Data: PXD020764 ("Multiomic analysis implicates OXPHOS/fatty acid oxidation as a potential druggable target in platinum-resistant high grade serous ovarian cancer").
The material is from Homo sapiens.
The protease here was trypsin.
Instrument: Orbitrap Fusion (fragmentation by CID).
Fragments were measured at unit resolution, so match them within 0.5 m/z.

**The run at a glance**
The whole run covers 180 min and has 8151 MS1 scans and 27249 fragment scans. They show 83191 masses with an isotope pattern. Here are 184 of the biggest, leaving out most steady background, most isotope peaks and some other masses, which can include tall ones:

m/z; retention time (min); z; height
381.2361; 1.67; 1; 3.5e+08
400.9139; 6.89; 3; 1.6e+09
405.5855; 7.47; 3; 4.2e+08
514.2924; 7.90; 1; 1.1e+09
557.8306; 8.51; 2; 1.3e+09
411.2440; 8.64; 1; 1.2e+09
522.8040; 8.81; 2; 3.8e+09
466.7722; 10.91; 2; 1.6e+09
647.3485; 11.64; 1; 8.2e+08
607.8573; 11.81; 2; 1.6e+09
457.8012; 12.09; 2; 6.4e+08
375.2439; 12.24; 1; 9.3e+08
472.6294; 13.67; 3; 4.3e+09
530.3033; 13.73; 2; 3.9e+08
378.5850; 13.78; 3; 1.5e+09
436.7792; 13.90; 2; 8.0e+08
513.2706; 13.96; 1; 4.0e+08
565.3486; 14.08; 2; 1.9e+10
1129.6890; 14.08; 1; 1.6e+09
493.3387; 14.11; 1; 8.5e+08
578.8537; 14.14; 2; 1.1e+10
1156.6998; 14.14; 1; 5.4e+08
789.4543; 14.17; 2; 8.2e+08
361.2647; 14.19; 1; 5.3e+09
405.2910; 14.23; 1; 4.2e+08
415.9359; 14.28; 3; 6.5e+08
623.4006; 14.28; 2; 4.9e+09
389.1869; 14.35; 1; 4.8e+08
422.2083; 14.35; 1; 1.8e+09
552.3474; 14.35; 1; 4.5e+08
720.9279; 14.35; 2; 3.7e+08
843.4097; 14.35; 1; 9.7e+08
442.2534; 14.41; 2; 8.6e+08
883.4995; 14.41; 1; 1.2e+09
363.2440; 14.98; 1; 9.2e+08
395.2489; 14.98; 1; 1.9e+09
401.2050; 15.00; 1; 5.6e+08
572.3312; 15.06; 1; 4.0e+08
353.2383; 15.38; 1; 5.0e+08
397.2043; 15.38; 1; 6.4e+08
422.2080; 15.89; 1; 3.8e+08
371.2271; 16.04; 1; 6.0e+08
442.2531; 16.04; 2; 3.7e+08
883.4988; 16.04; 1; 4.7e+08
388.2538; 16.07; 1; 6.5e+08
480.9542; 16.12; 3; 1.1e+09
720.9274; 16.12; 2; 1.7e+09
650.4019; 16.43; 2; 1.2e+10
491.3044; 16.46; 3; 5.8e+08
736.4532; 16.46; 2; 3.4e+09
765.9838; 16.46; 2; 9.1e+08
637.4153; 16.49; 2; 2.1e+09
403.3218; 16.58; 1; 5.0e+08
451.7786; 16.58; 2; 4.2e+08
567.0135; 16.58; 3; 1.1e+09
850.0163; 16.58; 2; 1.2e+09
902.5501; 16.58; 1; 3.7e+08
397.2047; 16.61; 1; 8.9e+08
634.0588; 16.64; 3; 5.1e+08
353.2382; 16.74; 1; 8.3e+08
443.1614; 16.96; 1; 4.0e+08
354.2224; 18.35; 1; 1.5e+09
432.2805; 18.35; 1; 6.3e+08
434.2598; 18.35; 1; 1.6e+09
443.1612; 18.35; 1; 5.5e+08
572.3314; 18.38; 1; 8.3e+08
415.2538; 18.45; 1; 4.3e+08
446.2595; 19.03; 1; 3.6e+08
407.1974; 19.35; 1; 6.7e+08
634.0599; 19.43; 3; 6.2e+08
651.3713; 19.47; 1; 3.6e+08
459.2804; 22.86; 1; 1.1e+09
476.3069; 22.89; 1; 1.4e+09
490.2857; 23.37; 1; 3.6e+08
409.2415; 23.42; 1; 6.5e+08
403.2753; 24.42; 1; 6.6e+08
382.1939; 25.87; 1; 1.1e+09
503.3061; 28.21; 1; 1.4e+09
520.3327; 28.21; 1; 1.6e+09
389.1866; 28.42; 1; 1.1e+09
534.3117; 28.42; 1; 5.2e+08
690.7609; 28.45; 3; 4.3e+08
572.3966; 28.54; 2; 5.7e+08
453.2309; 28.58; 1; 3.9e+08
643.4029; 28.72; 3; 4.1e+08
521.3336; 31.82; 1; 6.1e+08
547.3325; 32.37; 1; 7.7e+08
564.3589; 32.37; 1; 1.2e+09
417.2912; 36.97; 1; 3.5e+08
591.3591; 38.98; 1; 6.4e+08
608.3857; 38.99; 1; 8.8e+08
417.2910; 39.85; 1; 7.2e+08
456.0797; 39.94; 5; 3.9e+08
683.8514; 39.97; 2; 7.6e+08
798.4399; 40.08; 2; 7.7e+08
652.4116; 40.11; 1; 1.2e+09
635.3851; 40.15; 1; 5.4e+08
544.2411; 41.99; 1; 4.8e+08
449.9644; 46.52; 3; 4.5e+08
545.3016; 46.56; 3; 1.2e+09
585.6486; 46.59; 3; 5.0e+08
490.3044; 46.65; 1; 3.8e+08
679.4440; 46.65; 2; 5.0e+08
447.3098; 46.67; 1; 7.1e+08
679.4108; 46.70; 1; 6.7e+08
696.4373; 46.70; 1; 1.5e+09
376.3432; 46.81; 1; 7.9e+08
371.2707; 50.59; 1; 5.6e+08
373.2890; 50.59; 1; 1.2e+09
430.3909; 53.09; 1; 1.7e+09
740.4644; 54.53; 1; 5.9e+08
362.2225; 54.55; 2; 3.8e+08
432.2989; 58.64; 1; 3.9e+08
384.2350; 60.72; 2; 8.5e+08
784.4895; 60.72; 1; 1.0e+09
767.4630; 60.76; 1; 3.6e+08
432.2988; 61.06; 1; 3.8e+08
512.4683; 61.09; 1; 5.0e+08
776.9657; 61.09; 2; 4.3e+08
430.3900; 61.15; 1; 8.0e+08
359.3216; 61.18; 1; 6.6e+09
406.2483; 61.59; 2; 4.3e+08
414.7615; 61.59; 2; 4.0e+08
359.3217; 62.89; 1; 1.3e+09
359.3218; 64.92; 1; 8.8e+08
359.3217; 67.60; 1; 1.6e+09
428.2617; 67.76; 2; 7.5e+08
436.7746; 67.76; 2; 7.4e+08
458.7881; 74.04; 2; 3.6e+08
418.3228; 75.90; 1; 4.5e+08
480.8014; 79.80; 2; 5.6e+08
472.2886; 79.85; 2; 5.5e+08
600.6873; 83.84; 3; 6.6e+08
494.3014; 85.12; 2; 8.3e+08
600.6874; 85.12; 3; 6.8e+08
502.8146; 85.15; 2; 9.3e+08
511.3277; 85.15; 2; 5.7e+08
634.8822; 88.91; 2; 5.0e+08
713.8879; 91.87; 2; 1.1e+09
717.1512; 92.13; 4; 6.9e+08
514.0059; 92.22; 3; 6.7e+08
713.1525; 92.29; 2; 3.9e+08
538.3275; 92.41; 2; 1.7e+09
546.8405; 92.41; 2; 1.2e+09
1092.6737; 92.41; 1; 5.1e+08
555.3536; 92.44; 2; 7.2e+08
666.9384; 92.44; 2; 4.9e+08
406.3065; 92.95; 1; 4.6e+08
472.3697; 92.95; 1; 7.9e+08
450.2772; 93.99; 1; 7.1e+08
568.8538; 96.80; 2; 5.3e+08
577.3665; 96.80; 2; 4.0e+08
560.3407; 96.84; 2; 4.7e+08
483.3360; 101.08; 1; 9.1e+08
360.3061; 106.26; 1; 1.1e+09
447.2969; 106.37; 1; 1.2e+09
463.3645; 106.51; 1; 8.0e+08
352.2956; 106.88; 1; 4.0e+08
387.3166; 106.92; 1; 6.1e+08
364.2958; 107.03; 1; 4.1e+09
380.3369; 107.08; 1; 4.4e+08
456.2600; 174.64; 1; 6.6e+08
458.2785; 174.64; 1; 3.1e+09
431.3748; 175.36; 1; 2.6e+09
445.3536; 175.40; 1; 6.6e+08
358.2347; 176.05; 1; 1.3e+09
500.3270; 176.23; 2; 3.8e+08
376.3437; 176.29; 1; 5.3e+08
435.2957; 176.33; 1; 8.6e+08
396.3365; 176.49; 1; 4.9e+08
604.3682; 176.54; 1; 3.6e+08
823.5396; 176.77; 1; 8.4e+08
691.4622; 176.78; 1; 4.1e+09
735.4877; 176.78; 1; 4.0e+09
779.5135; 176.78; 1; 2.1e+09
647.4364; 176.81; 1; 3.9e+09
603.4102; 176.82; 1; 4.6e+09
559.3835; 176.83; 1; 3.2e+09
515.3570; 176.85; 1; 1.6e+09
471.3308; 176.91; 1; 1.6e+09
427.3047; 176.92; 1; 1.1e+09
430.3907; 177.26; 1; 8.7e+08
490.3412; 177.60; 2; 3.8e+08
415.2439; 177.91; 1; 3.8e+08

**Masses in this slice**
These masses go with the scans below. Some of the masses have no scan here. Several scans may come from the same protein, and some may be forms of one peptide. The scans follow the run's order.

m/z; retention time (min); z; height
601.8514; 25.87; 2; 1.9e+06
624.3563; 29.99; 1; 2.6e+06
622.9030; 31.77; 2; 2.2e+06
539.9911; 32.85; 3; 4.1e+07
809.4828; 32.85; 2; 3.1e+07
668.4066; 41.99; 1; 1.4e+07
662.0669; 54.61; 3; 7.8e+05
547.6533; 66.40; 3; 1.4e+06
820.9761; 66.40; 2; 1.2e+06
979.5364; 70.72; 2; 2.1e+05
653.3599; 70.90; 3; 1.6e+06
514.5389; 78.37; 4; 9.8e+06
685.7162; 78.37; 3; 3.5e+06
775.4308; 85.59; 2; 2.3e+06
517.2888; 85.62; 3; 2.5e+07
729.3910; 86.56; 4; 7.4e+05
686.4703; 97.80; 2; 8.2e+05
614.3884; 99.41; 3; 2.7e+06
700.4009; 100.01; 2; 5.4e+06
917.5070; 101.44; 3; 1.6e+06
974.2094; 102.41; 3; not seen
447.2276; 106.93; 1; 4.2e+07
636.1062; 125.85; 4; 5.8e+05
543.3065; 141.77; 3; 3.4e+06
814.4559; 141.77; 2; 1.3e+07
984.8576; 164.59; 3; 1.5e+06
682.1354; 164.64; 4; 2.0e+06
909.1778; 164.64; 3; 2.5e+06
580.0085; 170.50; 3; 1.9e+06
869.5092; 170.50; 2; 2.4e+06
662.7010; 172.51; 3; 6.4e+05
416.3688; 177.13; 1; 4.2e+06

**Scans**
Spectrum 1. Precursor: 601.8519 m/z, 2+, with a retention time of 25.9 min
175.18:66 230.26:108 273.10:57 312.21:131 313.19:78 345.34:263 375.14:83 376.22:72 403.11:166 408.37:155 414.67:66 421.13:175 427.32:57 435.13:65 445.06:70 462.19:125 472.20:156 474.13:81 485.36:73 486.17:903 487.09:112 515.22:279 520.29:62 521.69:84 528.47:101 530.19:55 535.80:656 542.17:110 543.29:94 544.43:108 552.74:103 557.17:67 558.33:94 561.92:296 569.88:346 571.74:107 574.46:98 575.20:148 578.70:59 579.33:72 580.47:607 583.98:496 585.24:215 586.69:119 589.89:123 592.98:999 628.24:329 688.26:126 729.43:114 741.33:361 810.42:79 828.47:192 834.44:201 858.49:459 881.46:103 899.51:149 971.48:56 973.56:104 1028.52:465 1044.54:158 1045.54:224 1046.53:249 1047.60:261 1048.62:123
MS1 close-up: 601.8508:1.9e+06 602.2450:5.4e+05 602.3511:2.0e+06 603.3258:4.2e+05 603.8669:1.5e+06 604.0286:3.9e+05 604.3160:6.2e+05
Marked peaks: 175.18 is y1 +R; 375.14 is y3 +AE; 462.19 is y4 +S; 575.20 is y5 +L; 688.26 is y6 +L; 858.49 is y7 +K[Acetyl]; 515.22 is b2 +[TMT6plex]-DK[Acetyl]; 628.24 is b3 +L; 741.33 is b4 +L; 828.47 is b5 +S; 414.67 is b5 2+; 899.51 is b6 +A; 1028.52 is b7 +E; 445.06 is y4-NH3; 557.17 is y5-H2O; 810.42 is b5-H2O; 881.46 is b6-H2O; 592.98 is precursor-H2O 2+
Proposed peptides:
1. [TMT6plex]-DK[Acetyl]LLSAER: highly likely
Source protein: Plectin (PLEC, Q15149)

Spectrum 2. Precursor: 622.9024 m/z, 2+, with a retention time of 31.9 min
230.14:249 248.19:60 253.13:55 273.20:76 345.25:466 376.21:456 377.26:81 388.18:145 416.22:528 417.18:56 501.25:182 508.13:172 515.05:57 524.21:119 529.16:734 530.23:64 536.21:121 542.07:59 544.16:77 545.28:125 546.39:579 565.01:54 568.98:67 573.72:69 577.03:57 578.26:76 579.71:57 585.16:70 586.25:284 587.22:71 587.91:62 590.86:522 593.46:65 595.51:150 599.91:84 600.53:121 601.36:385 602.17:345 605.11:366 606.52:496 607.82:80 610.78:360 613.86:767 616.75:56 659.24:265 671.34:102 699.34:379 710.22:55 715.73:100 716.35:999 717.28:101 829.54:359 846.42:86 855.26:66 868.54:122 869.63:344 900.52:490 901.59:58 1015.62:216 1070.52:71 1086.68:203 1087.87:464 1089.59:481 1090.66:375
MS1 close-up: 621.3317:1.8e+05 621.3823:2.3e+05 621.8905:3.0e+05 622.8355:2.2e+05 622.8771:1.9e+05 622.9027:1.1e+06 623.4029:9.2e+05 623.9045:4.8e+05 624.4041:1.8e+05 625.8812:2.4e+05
Marked peaks: 376.21 is y1 +K[TMT6plex]; 546.39 is y2 +K[Acetyl]; 659.24 is y3 +I; 716.35 is y4 +G; 829.54 is y5 +I; 900.52 is y6 +A; 345.25 is b1 +[TMT6plex]-D; 416.22 is b2 +A; 529.16 is b3 +I; 586.25 is b4 +G; 699.34 is b5 +I; 869.63 is b6 +K[Acetyl]; 388.18 is a2; 501.25 is a3; 671.34 is a5; 613.86 is precursor-H2O 2+; 377.26 is y1 isotope; 417.18 is b2 isotope; 530.23 is b3 isotope; 587.22 is b4 isotope; 717.28 is y4 isotope; 901.59 is y6 isotope
Proposed peptides:
1. [TMT6plex]-DAIGIK[Acetyl]K[TMT6plex]: almost certain
Source protein: Vascular endothelial zinc finger 1 (VEZF1, Q14119)

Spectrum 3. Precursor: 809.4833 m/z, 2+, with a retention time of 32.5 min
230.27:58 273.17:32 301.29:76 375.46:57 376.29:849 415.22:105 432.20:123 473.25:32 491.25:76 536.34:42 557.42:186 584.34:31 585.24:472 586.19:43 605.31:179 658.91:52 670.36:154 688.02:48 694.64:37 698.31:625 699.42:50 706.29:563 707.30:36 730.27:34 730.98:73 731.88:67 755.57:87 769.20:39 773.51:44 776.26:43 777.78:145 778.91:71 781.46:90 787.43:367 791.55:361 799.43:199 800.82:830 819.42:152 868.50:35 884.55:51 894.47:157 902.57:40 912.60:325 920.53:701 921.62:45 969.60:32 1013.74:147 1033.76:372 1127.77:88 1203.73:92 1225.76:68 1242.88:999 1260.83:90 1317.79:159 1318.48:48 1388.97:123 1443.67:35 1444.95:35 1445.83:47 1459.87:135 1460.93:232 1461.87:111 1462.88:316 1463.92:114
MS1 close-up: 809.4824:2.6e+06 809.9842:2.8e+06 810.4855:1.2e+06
Marked peaks: 376.29 is y1 +K[TMT6plex]; 491.25 is y2 +D; 605.31 is y3 +N; 706.29 is y4 +T; 819.42 is y5 +I; 920.53 is y6 +T; 1033.76 is y7 +I; 1203.73 is y8 +K[Acetyl]; 1317.79 is y9 +N; 301.29 is b1 +[TMT6plex]-A; 415.22 is b2 +N; 585.24 is b3 +K[Acetyl]; 698.31 is b4 +I; 799.43 is b5 +T; 912.60 is b6 +I; 1013.74 is b7 +T; 1127.77 is b8 +N; 1242.88 is b9 +D; 473.25 is y2-H2O; 902.57 is y6-H2O; 781.46 is b5-H2O; 894.47 is b6-H2O; 1225.76 is b9-NH3; 273.17 is a1; 557.42 is a3; 670.36 is a4; 884.55 is a6; 800.82 is precursor-H2O 2+; 586.19 is b3 isotope; 699.42 is b4 isotope; 707.30 is y4 isotope; 921.62 is y6 isotope
Proposed peptides:
1. [TMT6plex]-ANK[Acetyl]ITITNDK[TMT6plex]: almost certain
Source protein: Heat shock 70 kDa protein 1A (HSPA1A, P0DMV8) (or a close relative)

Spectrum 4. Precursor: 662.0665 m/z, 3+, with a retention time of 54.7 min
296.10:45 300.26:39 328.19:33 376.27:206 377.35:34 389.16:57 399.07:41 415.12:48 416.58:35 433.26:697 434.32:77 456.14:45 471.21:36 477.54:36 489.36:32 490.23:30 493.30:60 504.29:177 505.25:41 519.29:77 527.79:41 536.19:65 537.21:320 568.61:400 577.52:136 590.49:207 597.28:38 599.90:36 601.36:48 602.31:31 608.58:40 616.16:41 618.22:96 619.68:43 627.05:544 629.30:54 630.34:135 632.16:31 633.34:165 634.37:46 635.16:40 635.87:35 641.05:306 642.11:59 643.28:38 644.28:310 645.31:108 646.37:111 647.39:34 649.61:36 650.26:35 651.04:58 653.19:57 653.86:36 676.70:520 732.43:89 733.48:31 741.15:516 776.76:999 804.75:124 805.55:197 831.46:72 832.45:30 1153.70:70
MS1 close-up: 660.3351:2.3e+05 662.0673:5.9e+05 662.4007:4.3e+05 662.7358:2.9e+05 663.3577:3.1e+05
Marked peaks: 376.27 is y1 +K[TMT6plex]; 433.26 is y2 +G; 504.29 is y3 +A; 633.34 is y4 +E; 732.43 is y5 +V; 831.46 is y6 +V; 601.36 is y9 2+ +K[Acetyl]TV; 471.21 is b2 +[TMT6plex]-QL; 527.79 is b7 2+; 1153.70 is b8 +V; 577.52 is b8 2+; 627.05 is b9 2+ +V; 676.70 is b10 2+ +V; 741.15 is b11 2+ +E; 776.76 is b12 2+ +A; 618.22 is b9-H2O 2+ or b9-NH3 2+; 377.35 is y1 isotope; 434.32 is y2 isotope; 505.25 is y3 isotope; 634.37 is y4 isotope; 733.48 is y5 isotope; 832.45 is y6 isotope
Proposed peptides:
1. [TMT6plex]-QLPSQK[Acetyl]TVVVEAGK[TMT6plex]: almost certain
Source protein: TOX high mobility group box family member 4 (TOX4, O94842)

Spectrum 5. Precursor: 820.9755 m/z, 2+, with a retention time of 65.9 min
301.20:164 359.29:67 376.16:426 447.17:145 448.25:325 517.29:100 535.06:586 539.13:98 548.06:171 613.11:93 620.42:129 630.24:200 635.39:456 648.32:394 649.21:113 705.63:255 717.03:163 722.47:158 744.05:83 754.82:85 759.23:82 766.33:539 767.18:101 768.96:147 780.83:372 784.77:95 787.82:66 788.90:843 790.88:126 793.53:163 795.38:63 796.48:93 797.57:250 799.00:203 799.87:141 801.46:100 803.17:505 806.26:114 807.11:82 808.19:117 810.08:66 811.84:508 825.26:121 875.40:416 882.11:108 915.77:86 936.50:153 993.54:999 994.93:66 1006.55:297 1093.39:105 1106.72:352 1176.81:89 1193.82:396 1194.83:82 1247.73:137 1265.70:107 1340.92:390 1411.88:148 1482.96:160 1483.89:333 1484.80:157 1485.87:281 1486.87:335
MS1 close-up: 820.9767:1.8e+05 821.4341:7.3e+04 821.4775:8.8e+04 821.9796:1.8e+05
Marked peaks: 376.16 is y1 +K[TMT6plex]; 447.17 is y2 +A; 635.39 is y4 +ST; 766.33 is y5 +M; 936.50 is y6 +K[Acetyl]; 993.54 is y7 +G; 1106.72 is y8 +I; 1193.82 is y9 +S; 1340.92 is y10 +F; 301.20 is b1 +[TMT6plex]-A; 448.25 is b2 +F; 535.06 is b3 +S; 648.32 is b4 +I; 705.63 is b5 +G; 875.40 is b6 +K[Acetyl]; 1006.55 is b7 +M; 1093.39 is b8 +S; 1265.70 is b10 +TA; 359.29 is y1-NH3; 517.29 is b3-H2O; 630.24 is b4-H2O; 1247.73 is b10-H2O; 620.42 is a4; 811.84 is precursor-H2O 2+; 649.21 is b4 isotope; 767.18 is y5 isotope; 1194.83 is y9 isotope
Proposed peptides:
1. [TMT6plex]-AFSIGK[Acetyl]MSTAK[TMT6plex]: almost certain
Source protein: U2 snRNP-associated SURP motif-containing protein (U2SURP, O15042)

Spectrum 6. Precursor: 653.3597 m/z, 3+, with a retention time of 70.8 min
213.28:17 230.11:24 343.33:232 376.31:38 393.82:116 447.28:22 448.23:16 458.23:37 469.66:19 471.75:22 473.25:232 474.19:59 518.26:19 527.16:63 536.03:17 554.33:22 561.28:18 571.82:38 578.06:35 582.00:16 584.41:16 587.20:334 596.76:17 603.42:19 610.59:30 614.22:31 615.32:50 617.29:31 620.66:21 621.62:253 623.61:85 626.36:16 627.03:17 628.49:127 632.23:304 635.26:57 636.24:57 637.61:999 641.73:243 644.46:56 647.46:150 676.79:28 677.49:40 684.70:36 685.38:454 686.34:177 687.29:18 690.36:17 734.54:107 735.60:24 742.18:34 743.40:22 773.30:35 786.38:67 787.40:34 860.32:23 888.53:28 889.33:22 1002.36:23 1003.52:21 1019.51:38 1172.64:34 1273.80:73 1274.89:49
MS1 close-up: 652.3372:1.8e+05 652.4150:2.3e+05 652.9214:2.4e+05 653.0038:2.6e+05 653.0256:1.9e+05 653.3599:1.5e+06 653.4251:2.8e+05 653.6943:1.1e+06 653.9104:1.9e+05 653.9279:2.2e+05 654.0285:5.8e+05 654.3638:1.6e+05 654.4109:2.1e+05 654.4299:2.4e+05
Marked peaks: 376.31 is y1 +K[TMT6plex]; 685.38 is y4 +PDP; 786.38 is y5 +T; 393.82 is y5 2+; 343.33 is b1 +[TMT6plex]-L; 458.23 is b2 +D; 773.30 is b5 +PFA; 888.53 is b6 +D; 1002.36 is b8 +GG; 1172.64 is b9 +K[Acetyl]; 587.20 is b9 2+; 1273.80 is b10 +T; 637.61 is b10 2+; 628.49 is b10-H2O 2+; 734.54 is b12-H2O 2+; 473.25 is y2 or b7 2+; 647.46 is precursor-H2O 3+; 686.34 is y4 isotope; 787.40 is y5 isotope; 1274.89 is b10 isotope
Proposed peptides:
1. [TMT6plex]-LDPFADGGK[Acetyl]TPDPK[TMT6plex]: almost certain
Source protein: Splicing factor 3B subunit 1 (SF3B1, O75533)

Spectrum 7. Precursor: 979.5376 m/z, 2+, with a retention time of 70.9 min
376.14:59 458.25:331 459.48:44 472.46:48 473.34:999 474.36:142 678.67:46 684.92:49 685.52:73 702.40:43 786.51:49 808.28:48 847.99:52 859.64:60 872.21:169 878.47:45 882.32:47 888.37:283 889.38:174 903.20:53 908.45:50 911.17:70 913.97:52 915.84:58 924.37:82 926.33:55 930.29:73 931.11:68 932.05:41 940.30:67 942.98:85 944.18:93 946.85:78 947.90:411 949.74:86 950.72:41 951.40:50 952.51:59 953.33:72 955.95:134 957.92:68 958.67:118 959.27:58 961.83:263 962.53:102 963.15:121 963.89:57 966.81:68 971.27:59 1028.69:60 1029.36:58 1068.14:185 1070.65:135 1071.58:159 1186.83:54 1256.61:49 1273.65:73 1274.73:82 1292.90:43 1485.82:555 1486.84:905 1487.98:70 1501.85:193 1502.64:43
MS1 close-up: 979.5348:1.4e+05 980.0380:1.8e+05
Same neutral mass as scan 6, at another charge and at about the same time. Recurring here: that scan's b2, b6, b10, y1, y4 and y5.
Marked peaks: 376.14 is y1 +K[TMT6plex]; 473.34 is y2 +P; 685.52 is y4 +PD; 786.51 is y5 +T; 1070.65 is y8 +GGK[Acetyl]; 458.25 is b2 +[TMT6plex]-LD; 702.40 is b4 +PF; 888.37 is b6 +AD; 1273.65 is b10; 1485.82 is b12 +PD; 474.36 is y2 isotope; 889.38 is b6 isotope
Proposed peptides:
1. [TMT6plex]-LDPFADGGK[Acetyl]TPDPK[TMT6plex]: almost certain
Source protein: Splicing factor 3B subunit 1 (SF3B1, O75533)

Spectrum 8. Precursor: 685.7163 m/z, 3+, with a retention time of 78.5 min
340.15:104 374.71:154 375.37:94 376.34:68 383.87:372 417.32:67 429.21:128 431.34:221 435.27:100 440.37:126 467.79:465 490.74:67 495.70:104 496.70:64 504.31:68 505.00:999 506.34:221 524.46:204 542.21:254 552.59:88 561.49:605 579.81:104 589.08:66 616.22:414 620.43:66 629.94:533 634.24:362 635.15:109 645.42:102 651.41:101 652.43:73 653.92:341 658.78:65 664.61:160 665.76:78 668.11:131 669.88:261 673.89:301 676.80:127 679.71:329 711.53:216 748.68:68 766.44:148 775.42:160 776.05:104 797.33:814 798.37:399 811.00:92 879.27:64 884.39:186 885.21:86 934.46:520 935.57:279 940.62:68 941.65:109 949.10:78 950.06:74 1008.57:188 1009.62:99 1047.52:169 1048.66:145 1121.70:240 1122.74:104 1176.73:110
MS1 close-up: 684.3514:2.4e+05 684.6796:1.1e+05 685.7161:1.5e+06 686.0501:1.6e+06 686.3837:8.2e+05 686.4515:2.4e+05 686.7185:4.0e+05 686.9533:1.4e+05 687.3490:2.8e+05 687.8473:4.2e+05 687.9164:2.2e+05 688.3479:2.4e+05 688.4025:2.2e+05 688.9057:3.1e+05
Marked peaks: 435.27 is y3 +FLR; 506.34 is y4 +A; 634.24 is y5 +Q; 797.33 is y6 +Y; 934.46 is y7 +H; 467.79 is y7 2+; 1047.52 is y8 +L; 524.46 is y8 2+; 1176.73 is y9 +E; 589.08 is y9 2+; 645.42 is y10 2+ +L; 429.21 is b2 +[TMT6plex]-QA; 542.21 is b3 +L; 340.15 is b4 2+ +H; 766.44 is b5 +S; 383.87 is b5 2+; 879.27 is b6 +L; 440.37 is b6 2+; 1008.57 is b7 +E; 505.00 is b7 2+; 1121.70 is b8 +L; 561.49 is b8 2+; 629.94 is b9 2+ +H; 711.53 is b10 2+ +Y; 775.42 is b11 2+ +Q; 811.00 is b12 2+ +A; 884.39 is b13 2+ +F; 417.32 is y3-H2O; 616.22 is y5-H2O; 651.41 is a4; 679.71 is precursor-H2O 3+; 635.15 is y5 isotope; 798.37 is y6 isotope; 935.57 is y7 isotope; 1009.62 is b7 isotope; 1122.74 is b8 isotope
Proposed peptides:
1. [TMT6plex]-QALHSLELHYQAFLR: almost certain
Source protein: Plectin (PLEC, Q15149)

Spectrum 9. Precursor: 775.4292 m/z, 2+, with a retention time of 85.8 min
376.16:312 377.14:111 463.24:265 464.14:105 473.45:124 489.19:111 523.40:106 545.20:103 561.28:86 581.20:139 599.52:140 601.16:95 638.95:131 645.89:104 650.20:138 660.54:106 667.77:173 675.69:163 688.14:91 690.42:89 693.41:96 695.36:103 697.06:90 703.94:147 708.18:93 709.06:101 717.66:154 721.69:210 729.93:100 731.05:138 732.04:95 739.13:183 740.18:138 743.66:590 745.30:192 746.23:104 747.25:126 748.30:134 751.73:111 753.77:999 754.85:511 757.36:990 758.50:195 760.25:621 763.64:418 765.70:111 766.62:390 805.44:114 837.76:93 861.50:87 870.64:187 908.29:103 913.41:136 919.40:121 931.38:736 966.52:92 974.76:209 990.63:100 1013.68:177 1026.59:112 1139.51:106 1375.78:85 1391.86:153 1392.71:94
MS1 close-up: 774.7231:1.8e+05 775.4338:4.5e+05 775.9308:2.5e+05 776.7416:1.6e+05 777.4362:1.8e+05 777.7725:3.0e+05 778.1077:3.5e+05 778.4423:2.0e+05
Marked peaks: 1013.68 is y9; 695.36 is b4; 913.41 is b6 +FA; 1026.59 is b7 +I; 1139.51 is b8 +L; 1375.78 is b10 +HV; 766.62 is precursor-H2O 2+
Proposed peptides:
1. [TMT6plex]-FC[Carbamidomethyl]GTFAILHVR: highly likely
Source protein: Glucose 1,6-bisphosphate synthase (PGM2L1, Q6PCE3)

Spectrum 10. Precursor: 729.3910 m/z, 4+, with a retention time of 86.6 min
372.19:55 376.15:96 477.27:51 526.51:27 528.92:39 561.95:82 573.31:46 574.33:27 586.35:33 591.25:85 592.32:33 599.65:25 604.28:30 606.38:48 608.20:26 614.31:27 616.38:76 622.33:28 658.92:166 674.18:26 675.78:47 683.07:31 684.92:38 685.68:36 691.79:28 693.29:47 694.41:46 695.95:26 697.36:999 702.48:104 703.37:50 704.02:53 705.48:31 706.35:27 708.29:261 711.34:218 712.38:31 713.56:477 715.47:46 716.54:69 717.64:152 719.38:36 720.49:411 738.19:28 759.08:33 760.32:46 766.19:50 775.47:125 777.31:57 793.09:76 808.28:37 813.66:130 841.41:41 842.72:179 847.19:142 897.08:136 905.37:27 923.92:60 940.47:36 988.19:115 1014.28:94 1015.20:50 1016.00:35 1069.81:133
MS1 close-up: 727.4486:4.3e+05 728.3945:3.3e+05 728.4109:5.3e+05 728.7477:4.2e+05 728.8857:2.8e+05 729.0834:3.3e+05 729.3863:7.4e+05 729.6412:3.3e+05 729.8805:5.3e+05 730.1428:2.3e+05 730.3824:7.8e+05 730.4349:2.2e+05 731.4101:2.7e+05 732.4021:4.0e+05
Marked peaks: 376.15 is y1 +K[TMT6plex]; 477.27 is y2 +T; 591.25 is y3 +N; 777.31 is y4 +W; 940.47 is y5 +Y; 842.72 is b13 2+; 561.95 is b13 3+; 923.92 is b14 2+ +Y; 988.19 is b15 2+ +Q; 1069.81 is b16 2+ +Y; 713.56 is b16 3+; 775.47 is b17 3+ +W; 813.66 is b18 3+ +N; 847.19 is b19 3+ +T; 573.31 is y3-H2O; 592.32 is y3 isotope
Proposed peptides:
1. [TMT6plex]-GPVHIVHSENWVVYQYWNTK[TMT6plex]: almost certain
Source protein: ER membrane protein complex subunit 1 (EMC1, Q8N766)

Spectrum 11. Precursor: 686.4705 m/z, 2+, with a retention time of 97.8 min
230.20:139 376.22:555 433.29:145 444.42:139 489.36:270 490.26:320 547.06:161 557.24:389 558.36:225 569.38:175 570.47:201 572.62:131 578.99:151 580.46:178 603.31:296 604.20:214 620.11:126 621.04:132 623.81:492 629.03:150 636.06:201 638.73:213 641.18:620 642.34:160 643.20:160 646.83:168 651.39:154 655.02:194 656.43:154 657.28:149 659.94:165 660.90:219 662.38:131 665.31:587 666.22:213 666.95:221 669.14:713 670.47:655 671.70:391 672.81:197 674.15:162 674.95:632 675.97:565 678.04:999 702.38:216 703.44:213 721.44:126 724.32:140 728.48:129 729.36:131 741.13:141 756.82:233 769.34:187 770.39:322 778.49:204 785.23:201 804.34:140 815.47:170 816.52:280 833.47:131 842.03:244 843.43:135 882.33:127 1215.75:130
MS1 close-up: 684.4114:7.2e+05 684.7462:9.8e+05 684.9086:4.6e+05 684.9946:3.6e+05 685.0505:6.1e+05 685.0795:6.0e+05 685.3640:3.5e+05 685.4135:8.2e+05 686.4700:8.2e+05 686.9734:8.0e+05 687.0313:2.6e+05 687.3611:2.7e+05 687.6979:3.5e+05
Marked peaks: 376.22 is y1 +K[TMT6plex]; 490.26 is y2 +N; 603.31 is y3 +L; 702.38 is y4 +V; 815.47 is y5 +L; 557.24 is b3 +[TMT6plex]-TLL; 670.47 is b4 +L; 769.34 is b5 +V
Proposed peptides:
1. [TMT6plex]-TLLLVLNK[TMT6plex]: almost certain
Source protein: High affinity nerve growth factor receptor (NTRK1, P04629) (or a close relative)

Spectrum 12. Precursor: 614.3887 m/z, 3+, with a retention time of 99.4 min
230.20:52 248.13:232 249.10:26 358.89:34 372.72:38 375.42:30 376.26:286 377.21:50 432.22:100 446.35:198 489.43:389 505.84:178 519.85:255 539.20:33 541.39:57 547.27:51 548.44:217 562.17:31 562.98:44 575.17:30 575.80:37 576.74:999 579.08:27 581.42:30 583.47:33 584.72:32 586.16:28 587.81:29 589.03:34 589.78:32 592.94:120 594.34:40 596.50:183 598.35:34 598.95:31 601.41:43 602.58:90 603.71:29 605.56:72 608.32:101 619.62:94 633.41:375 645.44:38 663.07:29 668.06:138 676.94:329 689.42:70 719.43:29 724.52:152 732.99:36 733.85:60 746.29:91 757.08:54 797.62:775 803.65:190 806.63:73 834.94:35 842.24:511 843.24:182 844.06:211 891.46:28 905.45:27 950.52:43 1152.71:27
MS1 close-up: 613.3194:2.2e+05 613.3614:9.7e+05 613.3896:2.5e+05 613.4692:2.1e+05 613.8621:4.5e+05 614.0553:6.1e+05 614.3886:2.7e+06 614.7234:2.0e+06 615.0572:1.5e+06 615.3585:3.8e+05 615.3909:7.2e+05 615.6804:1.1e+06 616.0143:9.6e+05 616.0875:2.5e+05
Marked peaks: 376.26 is y1 +K[TMT6plex]; 489.43 is y2 +L; 576.74 is y3 +S; 803.65 is y5 +AR; 757.08 is y11 2+; 519.85 is b7 2+; 633.41 is b9 2+ +AR; 676.94 is b10 2+ +S; 668.06 is b10-H2O 2+; 724.52 is b11-H2O 2+; 377.21 is y1 isotope
Proposed peptides:
1. [TMT6plex]-VVM[Oxidation]LPPRARSLK[TMT6plex]: less likely
Source protein: Suppressor of tumorigenicity 14 protein (ST14, Q9Y5Y6), if the peptide is right

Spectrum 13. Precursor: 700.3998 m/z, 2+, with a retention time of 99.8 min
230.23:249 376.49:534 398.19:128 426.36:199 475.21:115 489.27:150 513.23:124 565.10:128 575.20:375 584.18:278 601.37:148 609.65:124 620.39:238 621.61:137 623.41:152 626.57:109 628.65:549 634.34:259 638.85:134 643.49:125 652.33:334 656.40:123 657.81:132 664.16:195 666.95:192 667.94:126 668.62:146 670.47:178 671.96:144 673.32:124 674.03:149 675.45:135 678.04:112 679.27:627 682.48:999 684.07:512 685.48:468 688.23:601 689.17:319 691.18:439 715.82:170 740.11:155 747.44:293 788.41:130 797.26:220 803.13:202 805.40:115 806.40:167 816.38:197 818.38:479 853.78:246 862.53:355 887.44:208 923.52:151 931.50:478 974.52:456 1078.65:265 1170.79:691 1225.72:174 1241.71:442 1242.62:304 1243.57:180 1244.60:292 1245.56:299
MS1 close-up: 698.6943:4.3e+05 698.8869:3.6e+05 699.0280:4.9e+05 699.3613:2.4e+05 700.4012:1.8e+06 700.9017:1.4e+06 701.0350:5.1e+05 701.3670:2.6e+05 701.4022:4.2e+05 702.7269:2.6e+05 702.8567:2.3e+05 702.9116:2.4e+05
Marked peaks: 816.38 is y6; 887.44 is y7 +A; 974.52 is y8 +S; 426.36 is b2 +[TMT6plex]-PV; 513.23 is b3 +S; 747.44 is b5 +AY; 818.38 is b6 +A; 931.50 is b7 +L; 1078.65 is b8 +F; 1225.72 is b9 +F; 398.19 is a2; 691.18 is precursor-H2O 2+
Proposed peptides:
1. [TMT6plex]-PVSAYALFFR: almost certain
Source protein: TOX high mobility group box family member 4 (TOX4, O94842) (or a close relative)

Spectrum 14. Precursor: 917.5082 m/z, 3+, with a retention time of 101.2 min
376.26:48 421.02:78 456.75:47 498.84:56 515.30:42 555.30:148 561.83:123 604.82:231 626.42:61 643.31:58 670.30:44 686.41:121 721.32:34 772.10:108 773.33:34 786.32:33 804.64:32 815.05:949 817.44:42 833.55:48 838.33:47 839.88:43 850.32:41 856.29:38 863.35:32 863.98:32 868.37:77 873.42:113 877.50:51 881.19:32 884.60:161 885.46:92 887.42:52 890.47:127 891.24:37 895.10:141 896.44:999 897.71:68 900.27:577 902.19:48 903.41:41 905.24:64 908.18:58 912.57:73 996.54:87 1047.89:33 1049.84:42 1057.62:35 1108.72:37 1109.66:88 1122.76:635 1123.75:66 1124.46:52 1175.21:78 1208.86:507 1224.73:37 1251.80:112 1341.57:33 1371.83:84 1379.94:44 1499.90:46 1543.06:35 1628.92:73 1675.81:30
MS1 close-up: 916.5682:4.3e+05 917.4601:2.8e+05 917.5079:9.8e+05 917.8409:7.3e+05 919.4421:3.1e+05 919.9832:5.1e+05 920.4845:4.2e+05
Marked peaks: 515.30 is y4; 643.31 is y5 +Q; 912.57 is y8 +PTA; 1122.76 is y10 +PI; 561.83 is y10 2+; 1251.80 is y11 +E; 1379.94 is y12 +Q; 772.10 is y13 2+ +Y; 833.55 is b5; 996.54 is b6 +Y; 1109.66 is b7 +L; 555.30 is b7 2+; 1208.86 is b8 +V; 604.82 is b8 2+; 1371.83 is b9 +Y; 686.41 is b9 2+; 1499.90 is b10 +Q; 1628.92 is b11 +E; 815.05 is b11 2+; 1175.21 is b18 2+; 1224.73 is b19 2+ +V; 1123.75 is y10 isotope
Proposed peptides:
1. [TMT6plex]-LAQQYYLVYQEPIPTAQLVQR: almost certain
Source protein: Proteasome subunit alpha type-2 (PSMA2, P25787)

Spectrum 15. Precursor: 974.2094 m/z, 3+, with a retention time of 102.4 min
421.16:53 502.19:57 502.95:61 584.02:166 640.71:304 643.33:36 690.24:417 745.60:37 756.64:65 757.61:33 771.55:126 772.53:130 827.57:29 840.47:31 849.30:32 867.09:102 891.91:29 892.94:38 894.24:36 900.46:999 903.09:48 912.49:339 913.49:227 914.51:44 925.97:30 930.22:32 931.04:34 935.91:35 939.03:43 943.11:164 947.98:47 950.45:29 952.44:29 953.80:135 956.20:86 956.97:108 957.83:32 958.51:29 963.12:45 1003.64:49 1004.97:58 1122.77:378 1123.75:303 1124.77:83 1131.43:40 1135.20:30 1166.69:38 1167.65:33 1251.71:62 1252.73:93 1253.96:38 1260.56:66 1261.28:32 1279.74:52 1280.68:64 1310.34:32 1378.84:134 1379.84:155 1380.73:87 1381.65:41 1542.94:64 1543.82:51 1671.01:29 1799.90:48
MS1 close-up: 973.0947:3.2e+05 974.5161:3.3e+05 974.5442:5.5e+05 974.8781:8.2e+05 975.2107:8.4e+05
Compared with scan 14, this peptide measures about 170.10 Da heavier. Shared peaks include scan 14's y5, y8, y10 and y12. Moved by the same mass, divided by the ion's charge: scan 14's b5 to 1003.64 (b6 here), b6 to 1166.69 (b7 here), b7 to 1279.74 (b8 here), b7 2+ to 640.71 (b8 2+ here), b8 to 1378.84 (b9 here).
Marked peaks: 643.33 is y5; 912.49 is y8 +PTA; 1122.77 is y10 +PI; 1379.84 is y12 +QE; 1542.94 is y13 +Y; 1261.28 is y21 2+; 840.47 is b5; 1003.64 is b6 +Y; 1166.69 is b7 +Y; 584.02 is b7 2+; 1279.74 is b8 +L; 640.71 is b8 2+; 1378.84 is b9 +V; 771.55 is b10 2+ +Y; 900.46 is b12 2+ +QE; 690.24 is b9 2+ or y12 2+; 913.49 is y8 isotope; 1123.75 is y10 isotope; 1167.65 is b7 isotope; 1380.73 is y12 isotope; 1543.82 is y13 isotope
Proposed peptides:
1. [TMT6plex]-K[Acetyl]LAQQYYLVYQEPIPTAQLVQR: almost certain
Source protein: Proteasome subunit alpha type-2 (PSMA2, P25787)

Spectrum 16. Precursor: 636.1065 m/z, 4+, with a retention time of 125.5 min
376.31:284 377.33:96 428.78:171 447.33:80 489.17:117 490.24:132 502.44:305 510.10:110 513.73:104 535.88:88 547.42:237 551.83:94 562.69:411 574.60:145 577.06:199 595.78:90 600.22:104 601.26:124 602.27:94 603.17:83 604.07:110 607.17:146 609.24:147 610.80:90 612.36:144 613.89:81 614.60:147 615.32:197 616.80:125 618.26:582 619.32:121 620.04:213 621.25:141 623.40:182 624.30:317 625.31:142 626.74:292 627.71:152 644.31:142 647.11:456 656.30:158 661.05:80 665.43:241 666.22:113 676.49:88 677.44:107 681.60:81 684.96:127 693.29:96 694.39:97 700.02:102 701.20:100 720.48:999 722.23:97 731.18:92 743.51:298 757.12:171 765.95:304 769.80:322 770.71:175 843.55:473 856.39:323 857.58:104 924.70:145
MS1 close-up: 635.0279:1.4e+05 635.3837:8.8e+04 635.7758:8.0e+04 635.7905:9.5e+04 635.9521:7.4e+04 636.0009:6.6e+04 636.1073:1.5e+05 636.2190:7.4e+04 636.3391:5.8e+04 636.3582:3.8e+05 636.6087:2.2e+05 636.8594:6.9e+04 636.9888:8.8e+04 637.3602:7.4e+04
Marked peaks: 376.31 is y1 +K[TMT6plex]; 490.24 is y3 +GG; 547.42 is y4 +G; 694.39 is y5 +F; 618.26 is y9 2+; 647.11 is y10 2+ +G; 720.48 is y11 2+ +F; 769.80 is y12 2+ +V; 843.55 is y13 2+ +F; 562.69 is y13 3+; 644.31 is b4; 743.51 is b5 +V; 924.70 is b14 2+; 856.39 is b13 2+ or b6; 377.33 is y1 isotope
Proposed peptides:
1. [TMT6plex]-TTPDVIFVFGFRTHFGGGK[TMT6plex]: almost certain
Source protein: Small ribosomal subunit protein eS24 (RPS24, P62847)

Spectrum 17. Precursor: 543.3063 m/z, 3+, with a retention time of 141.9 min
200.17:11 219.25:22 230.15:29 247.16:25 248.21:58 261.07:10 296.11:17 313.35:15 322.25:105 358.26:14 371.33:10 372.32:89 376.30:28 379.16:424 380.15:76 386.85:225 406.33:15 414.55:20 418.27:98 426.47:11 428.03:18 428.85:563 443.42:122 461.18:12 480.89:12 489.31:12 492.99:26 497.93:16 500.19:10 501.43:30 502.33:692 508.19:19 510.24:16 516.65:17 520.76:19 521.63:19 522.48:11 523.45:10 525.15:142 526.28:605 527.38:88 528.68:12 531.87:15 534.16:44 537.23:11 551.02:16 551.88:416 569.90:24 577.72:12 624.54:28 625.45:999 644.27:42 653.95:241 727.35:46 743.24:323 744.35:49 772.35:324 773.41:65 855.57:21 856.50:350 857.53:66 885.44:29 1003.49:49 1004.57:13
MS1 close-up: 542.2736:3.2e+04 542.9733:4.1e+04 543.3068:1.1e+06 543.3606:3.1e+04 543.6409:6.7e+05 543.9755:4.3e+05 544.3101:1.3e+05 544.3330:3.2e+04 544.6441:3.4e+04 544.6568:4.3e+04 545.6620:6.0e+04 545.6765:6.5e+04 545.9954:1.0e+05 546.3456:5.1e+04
Relative to scan 16, this peptide measures about 913.50 Da lighter. The peaks in common include that scan's b4 and b5. Shifted by that mass, divided by the ion's charge: scan 16's y13 2+ to 386.85 (y6 2+ here).
Marked peaks: 322.25 is y2 +FR; 379.16 is y3 +G; 526.28 is y4 +F; 772.35 is y6 +FV; 386.85 is y6 2+; 885.44 is y7 +I; 443.42 is y7 2+; 492.99 is y8 2+ +V; 644.27 is b4; 743.24 is b5 +V; 372.32 is b5 2+; 856.50 is b6 +I; 428.85 is b6 2+; 1003.49 is b7 +F; 502.33 is b7 2+; 551.88 is b8 2+ +V; 653.95 is b10 2+ +FG; 727.35 is b11 2+ +F; 501.43 is a3; 625.45 is y5 or b9 2+; 380.15 is y3 isotope; 527.38 is y4 isotope; 744.35 is b5 isotope; 773.41 is y6 isotope; 857.53 is b6 isotope; 1004.57 is b7 isotope
Proposed peptides:
1. [TMT6plex]-TTPDVIFVFGFR: almost certain
Source protein: Small ribosomal subunit protein eS24 (RPS24, P62847)

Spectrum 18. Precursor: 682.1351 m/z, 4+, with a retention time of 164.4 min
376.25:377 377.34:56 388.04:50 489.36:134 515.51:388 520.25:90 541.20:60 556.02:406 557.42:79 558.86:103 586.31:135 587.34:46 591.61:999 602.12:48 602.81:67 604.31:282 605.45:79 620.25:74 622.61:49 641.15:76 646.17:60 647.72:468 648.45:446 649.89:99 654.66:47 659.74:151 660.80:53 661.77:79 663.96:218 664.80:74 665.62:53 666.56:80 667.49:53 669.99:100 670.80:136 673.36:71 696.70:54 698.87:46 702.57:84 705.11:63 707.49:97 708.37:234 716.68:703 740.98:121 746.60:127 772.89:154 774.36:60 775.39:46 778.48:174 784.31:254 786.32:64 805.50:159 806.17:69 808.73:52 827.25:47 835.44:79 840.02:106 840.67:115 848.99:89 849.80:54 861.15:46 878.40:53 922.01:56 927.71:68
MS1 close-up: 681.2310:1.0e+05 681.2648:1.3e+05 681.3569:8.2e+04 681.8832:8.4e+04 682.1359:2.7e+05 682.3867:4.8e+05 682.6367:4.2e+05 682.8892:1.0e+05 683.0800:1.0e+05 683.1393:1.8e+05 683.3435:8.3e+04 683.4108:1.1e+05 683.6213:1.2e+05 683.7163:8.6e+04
Marked peaks: 376.25 is y1 +K[TMT6plex]; 489.36 is y2 +I; 604.31 is y3 +D; 774.36 is y4 +K[Acetyl]; 558.86 is y8 2+; 716.68 is y12 2+; 772.89 is y13 2+ +L; 556.02 is b8 2+; 805.50 is b14 2+; 848.99 is b15 2+ +S; 586.31 is y3-H2O; 707.49 is y12-H2O 2+; 840.02 is b15-H2O 2+; 515.51 is y7 2+ or y13 3+; 377.34 is y1 isotope; 605.45 is y3 isotope
Proposed peptides:
1. [TMT6plex]-YVASYLLAALGGNSSPSAK[Acetyl]DIK[TMT6plex]: almost certain
Source protein: Large ribosomal subunit protein P2 (RPLP2, P05387)

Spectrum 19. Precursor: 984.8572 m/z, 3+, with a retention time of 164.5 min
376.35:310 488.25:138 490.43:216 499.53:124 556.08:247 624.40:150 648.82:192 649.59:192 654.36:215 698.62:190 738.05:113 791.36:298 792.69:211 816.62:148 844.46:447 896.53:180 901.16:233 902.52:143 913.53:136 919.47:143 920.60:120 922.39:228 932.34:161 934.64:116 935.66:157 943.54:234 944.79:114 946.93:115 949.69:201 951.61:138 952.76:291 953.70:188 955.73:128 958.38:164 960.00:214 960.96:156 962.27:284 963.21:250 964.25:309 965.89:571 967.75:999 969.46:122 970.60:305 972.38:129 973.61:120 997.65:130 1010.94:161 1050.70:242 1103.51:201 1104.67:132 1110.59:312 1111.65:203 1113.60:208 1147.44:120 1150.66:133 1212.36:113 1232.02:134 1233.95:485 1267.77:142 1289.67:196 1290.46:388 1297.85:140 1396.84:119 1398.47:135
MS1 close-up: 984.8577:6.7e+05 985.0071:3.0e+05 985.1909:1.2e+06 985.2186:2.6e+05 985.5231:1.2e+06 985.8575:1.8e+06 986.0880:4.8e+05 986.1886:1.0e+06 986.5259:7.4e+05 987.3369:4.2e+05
Marked peaks: 376.35 is y1 +K[TMT6plex]; 654.36 is y3 +YD; 791.36 is y4 +H; 919.47 is y5 +Q; 1103.51 is y7 +LA; 922.39 is y12 2+; 1297.85 is y19 2+; 488.25 is b2 +[TMT6plex]-EE; 997.65 is b7; 1110.59 is b8 +L; 698.62 is b10 2+ +WV; 1232.02 is b18 2+; 902.52 is y5-NH3; 1104.67 is y7 isotope; 1111.65 is b8 isotope
Proposed peptides:
1. [TMT6plex]-EEPPTTLLWVQYYLAQHYDK[TMT6plex]: almost certain
Source protein: N-alpha-acetyltransferase 15, NatA auxiliary subunit (NAA15, Q9BXJ9)

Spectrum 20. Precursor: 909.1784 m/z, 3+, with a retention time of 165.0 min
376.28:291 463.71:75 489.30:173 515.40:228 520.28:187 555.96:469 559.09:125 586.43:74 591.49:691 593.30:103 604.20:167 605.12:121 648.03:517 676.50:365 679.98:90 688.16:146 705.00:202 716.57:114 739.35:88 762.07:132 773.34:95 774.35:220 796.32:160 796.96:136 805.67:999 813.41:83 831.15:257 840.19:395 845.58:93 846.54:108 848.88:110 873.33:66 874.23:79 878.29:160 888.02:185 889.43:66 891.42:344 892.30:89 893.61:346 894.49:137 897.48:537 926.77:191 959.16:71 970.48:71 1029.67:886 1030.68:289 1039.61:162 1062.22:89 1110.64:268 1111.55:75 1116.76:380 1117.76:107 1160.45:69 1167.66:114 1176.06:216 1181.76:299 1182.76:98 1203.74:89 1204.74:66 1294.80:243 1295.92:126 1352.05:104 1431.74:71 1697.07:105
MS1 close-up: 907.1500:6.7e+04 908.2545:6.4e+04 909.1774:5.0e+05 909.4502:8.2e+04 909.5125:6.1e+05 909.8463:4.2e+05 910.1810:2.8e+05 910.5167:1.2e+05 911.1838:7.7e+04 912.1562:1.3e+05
Same neutral mass as scan 18, in a different charge state. Shared peaks include that scan's b8 2+, b14 2+, b15 2+, y1, y2, y8 2+, y12 2+ and y13 2+.
Marked peaks: 376.28 is y1 +K[TMT6plex]; 489.30 is y2 +I; 845.58 is y5 +AK[Acetyl]D; 1029.67 is y7 +PS; 515.40 is y7 2+; 1116.76 is y8 +S; 559.09 is y8 2+; 1203.74 is y9 +S; 688.16 is y11 2+ +GN; 1431.74 is y12 +G; 716.57 is y12 2+; 773.34 is y13 2+ +L; 813.41 is b5; 463.71 is b6 2+ +L; 1039.61 is b7 +L; 1110.64 is b8 +A; 555.96 is b8 2+; 1181.76 is b9 +A; 591.49 is b9 2+; 1294.80 is b10 +L; 648.03 is b10 2+; 676.50 is b11 2+ +G; 705.00 is b12 2+ +G; 762.07 is b13 2+ +N; 805.67 is b14 2+ +S; 1697.07 is b15 +S; 848.88 is b15 2+; 897.48 is b16 2+ +P; 1176.06 is b21 2+; 586.43 is y3-H2O; 840.19 is b15-H2O 2+; 1030.68 is y7 isotope; 1111.55 is b8 isotope; 1182.76 is b9 isotope; 1204.74 is y9 isotope; 1295.92 is b10 isotope
Proposed peptides:
1. [TMT6plex]-YVASYLLAALGGNSSPSAK[Acetyl]DIK[TMT6plex]: almost certain
Source protein: Large ribosomal subunit protein P2 (RPLP2, P05387)

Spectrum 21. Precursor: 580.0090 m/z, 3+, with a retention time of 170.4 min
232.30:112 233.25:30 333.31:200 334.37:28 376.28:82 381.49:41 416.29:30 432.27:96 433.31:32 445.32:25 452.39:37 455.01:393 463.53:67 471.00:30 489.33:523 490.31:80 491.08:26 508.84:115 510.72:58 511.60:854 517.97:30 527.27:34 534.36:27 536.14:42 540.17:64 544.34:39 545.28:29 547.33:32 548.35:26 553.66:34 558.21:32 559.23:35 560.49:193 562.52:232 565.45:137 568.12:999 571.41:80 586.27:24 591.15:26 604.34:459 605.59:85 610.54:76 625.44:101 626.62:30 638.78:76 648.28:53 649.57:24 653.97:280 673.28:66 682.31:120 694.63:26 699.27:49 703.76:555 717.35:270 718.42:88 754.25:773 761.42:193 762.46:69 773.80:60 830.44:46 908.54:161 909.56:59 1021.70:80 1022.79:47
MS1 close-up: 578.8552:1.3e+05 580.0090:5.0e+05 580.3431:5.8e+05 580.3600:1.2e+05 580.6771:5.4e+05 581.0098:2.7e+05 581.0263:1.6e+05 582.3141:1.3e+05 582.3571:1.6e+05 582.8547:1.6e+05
Marked peaks: 232.30 is y2 +GR; 333.31 is y3 +T; 432.27 is y4 +V; 489.33 is y5 +G; 604.34 is y6 +D; 717.35 is y7 +I; 830.44 is y8 +L; 761.42 is b5; 908.54 is b6 +F; 455.01 is b6 2+; 1021.70 is b7 +L; 511.60 is b7 2+; 568.12 is b8 2+ +I; 625.44 is b9 2+ +D; 653.97 is b10 2+ +G; 703.76 is b11 2+ +V; 754.25 is b12 2+ +T; 565.45 is y11-H2O 2+; 433.31 is y4 isotope; 490.31 is y5 isotope; 718.42 is y7 isotope; 762.46 is b5 isotope; 909.56 is b6 isotope; 1022.79 is b7 isotope
Proposed peptides:
1. [TMT6plex]-TFIGIFLIDGVTGR: almost certain
Source protein: ER membrane protein complex subunit 1 (EMC1, Q8N766)

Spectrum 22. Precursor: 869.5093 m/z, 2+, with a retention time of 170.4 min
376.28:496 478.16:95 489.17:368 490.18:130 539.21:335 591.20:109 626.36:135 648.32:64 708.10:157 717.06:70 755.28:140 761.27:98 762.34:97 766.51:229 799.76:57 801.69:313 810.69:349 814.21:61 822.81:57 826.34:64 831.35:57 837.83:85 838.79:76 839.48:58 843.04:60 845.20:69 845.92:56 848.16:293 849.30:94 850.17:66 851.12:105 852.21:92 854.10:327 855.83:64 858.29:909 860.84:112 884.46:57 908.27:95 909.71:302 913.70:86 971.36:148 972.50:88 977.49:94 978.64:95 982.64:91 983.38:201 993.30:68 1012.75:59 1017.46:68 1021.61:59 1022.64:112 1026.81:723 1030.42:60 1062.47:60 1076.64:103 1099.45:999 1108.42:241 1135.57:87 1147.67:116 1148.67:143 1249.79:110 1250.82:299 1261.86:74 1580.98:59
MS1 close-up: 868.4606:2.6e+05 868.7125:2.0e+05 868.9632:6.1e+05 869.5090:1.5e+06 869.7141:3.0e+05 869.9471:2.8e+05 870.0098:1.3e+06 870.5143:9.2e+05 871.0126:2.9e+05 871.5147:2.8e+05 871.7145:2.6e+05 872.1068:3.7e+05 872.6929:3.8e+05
Same neutral mass as scan 21, at another charge and at about the same time. Recurring here: scan 21's b5, b7 and y5.
Marked peaks: 489.17 is y5; 977.49 is y9; 1147.67 is y11 +GI; 478.16 is b2 +[TMT6plex]-TF; 591.20 is b3 +I; 648.32 is b4 +G; 761.27 is b5 +I; 1021.61 is b7 +FL; 1249.79 is b9 +ID; 860.84 is precursor-H2O 2+; 490.18 is y5 isotope
Proposed peptides:
1. [TMT6plex]-TFIGIFLIDGVTGR: highly likely
Source protein: ER membrane protein complex subunit 1 (EMC1, Q8N766)

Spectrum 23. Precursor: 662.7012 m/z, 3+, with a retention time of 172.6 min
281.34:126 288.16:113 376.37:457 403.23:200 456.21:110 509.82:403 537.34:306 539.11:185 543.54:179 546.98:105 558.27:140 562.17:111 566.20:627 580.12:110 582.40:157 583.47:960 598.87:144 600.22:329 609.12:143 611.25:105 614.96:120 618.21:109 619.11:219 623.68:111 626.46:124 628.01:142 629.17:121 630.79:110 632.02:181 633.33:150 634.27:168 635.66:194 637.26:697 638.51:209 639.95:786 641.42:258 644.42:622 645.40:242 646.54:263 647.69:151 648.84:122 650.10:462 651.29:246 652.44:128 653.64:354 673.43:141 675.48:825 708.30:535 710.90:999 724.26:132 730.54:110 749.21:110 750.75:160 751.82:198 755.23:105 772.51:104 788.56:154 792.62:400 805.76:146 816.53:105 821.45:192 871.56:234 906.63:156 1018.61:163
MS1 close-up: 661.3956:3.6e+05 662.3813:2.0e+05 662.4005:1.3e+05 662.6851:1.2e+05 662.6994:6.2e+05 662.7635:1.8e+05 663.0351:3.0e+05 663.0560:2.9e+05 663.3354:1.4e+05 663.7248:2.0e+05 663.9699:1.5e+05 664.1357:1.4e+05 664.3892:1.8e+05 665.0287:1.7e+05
Marked peaks: 288.16 is y2 +LR; 403.23 is y3 +D; 566.20 is y4 +Y; 637.26 is y5 +A; 708.30 is y6 +A; 821.45 is y7 +L; 558.27 is y9 2+ +FF; 456.21 is b2 +[TMT6plex]-LI; 1018.61 is b7; 509.82 is b7 2+; 583.47 is b8 2+ +F; 639.95 is b9 2+ +L; 675.48 is b10 2+ +A; 710.90 is b11 2+ +A; 792.62 is b12 2+ +Y; 906.63 is b14 2+ +DL
Proposed peptides:
1. [TMT6plex]-LINDSVFFLAAYDLR: almost certain
Source protein: Tubulin-specific chaperone C (TBCC, Q15814)

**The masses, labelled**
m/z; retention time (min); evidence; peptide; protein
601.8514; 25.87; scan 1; [TMT6plex]-DK[Acetyl]LLSAER; PLEC
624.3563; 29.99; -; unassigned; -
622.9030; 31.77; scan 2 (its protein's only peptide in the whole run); [TMT6plex]-DAIGIK[Acetyl]K[TMT6plex]; VEZF1 (rests on one peptide)
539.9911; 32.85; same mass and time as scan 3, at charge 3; [TMT6plex]-ANK[Acetyl]ITITNDK[TMT6plex]; HSPA1A (or a close relative)
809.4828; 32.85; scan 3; [TMT6plex]-ANK[Acetyl]ITITNDK[TMT6plex]; HSPA1A (or a close relative)
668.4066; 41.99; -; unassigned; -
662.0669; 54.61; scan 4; [TMT6plex]-QLPSQK[Acetyl]TVVVEAGK[TMT6plex]; TOX4
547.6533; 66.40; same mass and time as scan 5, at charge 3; [TMT6plex]-AFSIGK[Acetyl]MSTAK[TMT6plex]; U2SURP
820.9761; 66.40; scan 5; [TMT6plex]-AFSIGK[Acetyl]MSTAK[TMT6plex]; U2SURP
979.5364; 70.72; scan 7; [TMT6plex]-LDPFADGGK[Acetyl]TPDPK[TMT6plex]; SF3B1
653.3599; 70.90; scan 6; [TMT6plex]-LDPFADGGK[Acetyl]TPDPK[TMT6plex]; SF3B1
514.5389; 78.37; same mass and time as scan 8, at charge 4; [TMT6plex]-QALHSLELHYQAFLR; PLEC
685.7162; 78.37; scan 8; [TMT6plex]-QALHSLELHYQAFLR; PLEC
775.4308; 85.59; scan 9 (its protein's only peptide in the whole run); [TMT6plex]-FC[Carbamidomethyl]GTFAILHVR; PGM2L1 (rests on one peptide)
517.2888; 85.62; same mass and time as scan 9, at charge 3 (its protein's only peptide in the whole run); [TMT6plex]-FC[Carbamidomethyl]GTFAILHVR; PGM2L1 (rests on one peptide)
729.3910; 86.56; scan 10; [TMT6plex]-GPVHIVHSENWVVYQYWNTK[TMT6plex]; EMC1
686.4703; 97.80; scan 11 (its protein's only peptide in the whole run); [TMT6plex]-TLLLVLNK[TMT6plex]; NTRK1 (or a close relative) (rests on one peptide)
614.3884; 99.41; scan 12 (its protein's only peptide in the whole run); [TMT6plex]-VVM[Oxidation]LPPRARSLK[TMT6plex] (only a guess); ST14, if the peptide is right (rests on one peptide)
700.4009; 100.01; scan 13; [TMT6plex]-PVSAYALFFR; TOX4 (or a close relative)
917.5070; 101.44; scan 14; [TMT6plex]-LAQQYYLVYQEPIPTAQLVQR; PSMA2
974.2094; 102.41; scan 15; [TMT6plex]-K[Acetyl]LAQQYYLVYQEPIPTAQLVQR; PSMA2
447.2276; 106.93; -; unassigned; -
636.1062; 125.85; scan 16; [TMT6plex]-TTPDVIFVFGFRTHFGGGK[TMT6plex]; RPS24
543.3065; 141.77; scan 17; [TMT6plex]-TTPDVIFVFGFR; RPS24
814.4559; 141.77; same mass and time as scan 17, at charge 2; [TMT6plex]-TTPDVIFVFGFR; RPS24
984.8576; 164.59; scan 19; [TMT6plex]-EEPPTTLLWVQYYLAQHYDK[TMT6plex]; NAA15
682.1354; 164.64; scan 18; [TMT6plex]-YVASYLLAALGGNSSPSAK[Acetyl]DIK[TMT6plex]; RPLP2
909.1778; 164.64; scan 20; [TMT6plex]-YVASYLLAALGGNSSPSAK[Acetyl]DIK[TMT6plex]; RPLP2
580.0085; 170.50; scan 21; [TMT6plex]-TFIGIFLIDGVTGR; EMC1
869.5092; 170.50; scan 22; [TMT6plex]-TFIGIFLIDGVTGR; EMC1
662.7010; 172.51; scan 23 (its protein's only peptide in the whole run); [TMT6plex]-LINDSVFFLAAYDLR; TBCC (rests on one peptide)
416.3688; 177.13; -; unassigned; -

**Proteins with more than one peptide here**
- Scans 1 and 8: 2 peptides of Plectin (PLEC, Q15149). These scans cover residues 1061-1075 and 4139-4146 of its 4684 residues.
- Scans 4 and 13: 2 peptides of TOX high mobility group box family member 4 (TOX4, O94842). These scans cover residues 194-207 and 226-235 of its 621 residues. 1 of the peptides could also come from a close relative.
- Scans 10, 21 and 22: 2 peptides of ER membrane protein complex subunit 1 (EMC1, Q8N766). These scans cover residues 755-768 and 780-799 of its 993 residues.
- Scans 14 and 15: 2 peptides of Proteasome subunit alpha type-2 (PSMA2, P25787). These scans cover residues 92-113 of its 234 residues.
- Scans 16 and 17: 2 peptides of Small ribosomal subunit protein eS24 (RPS24, P62847). These scans cover residues 50-68 of its 133 residues.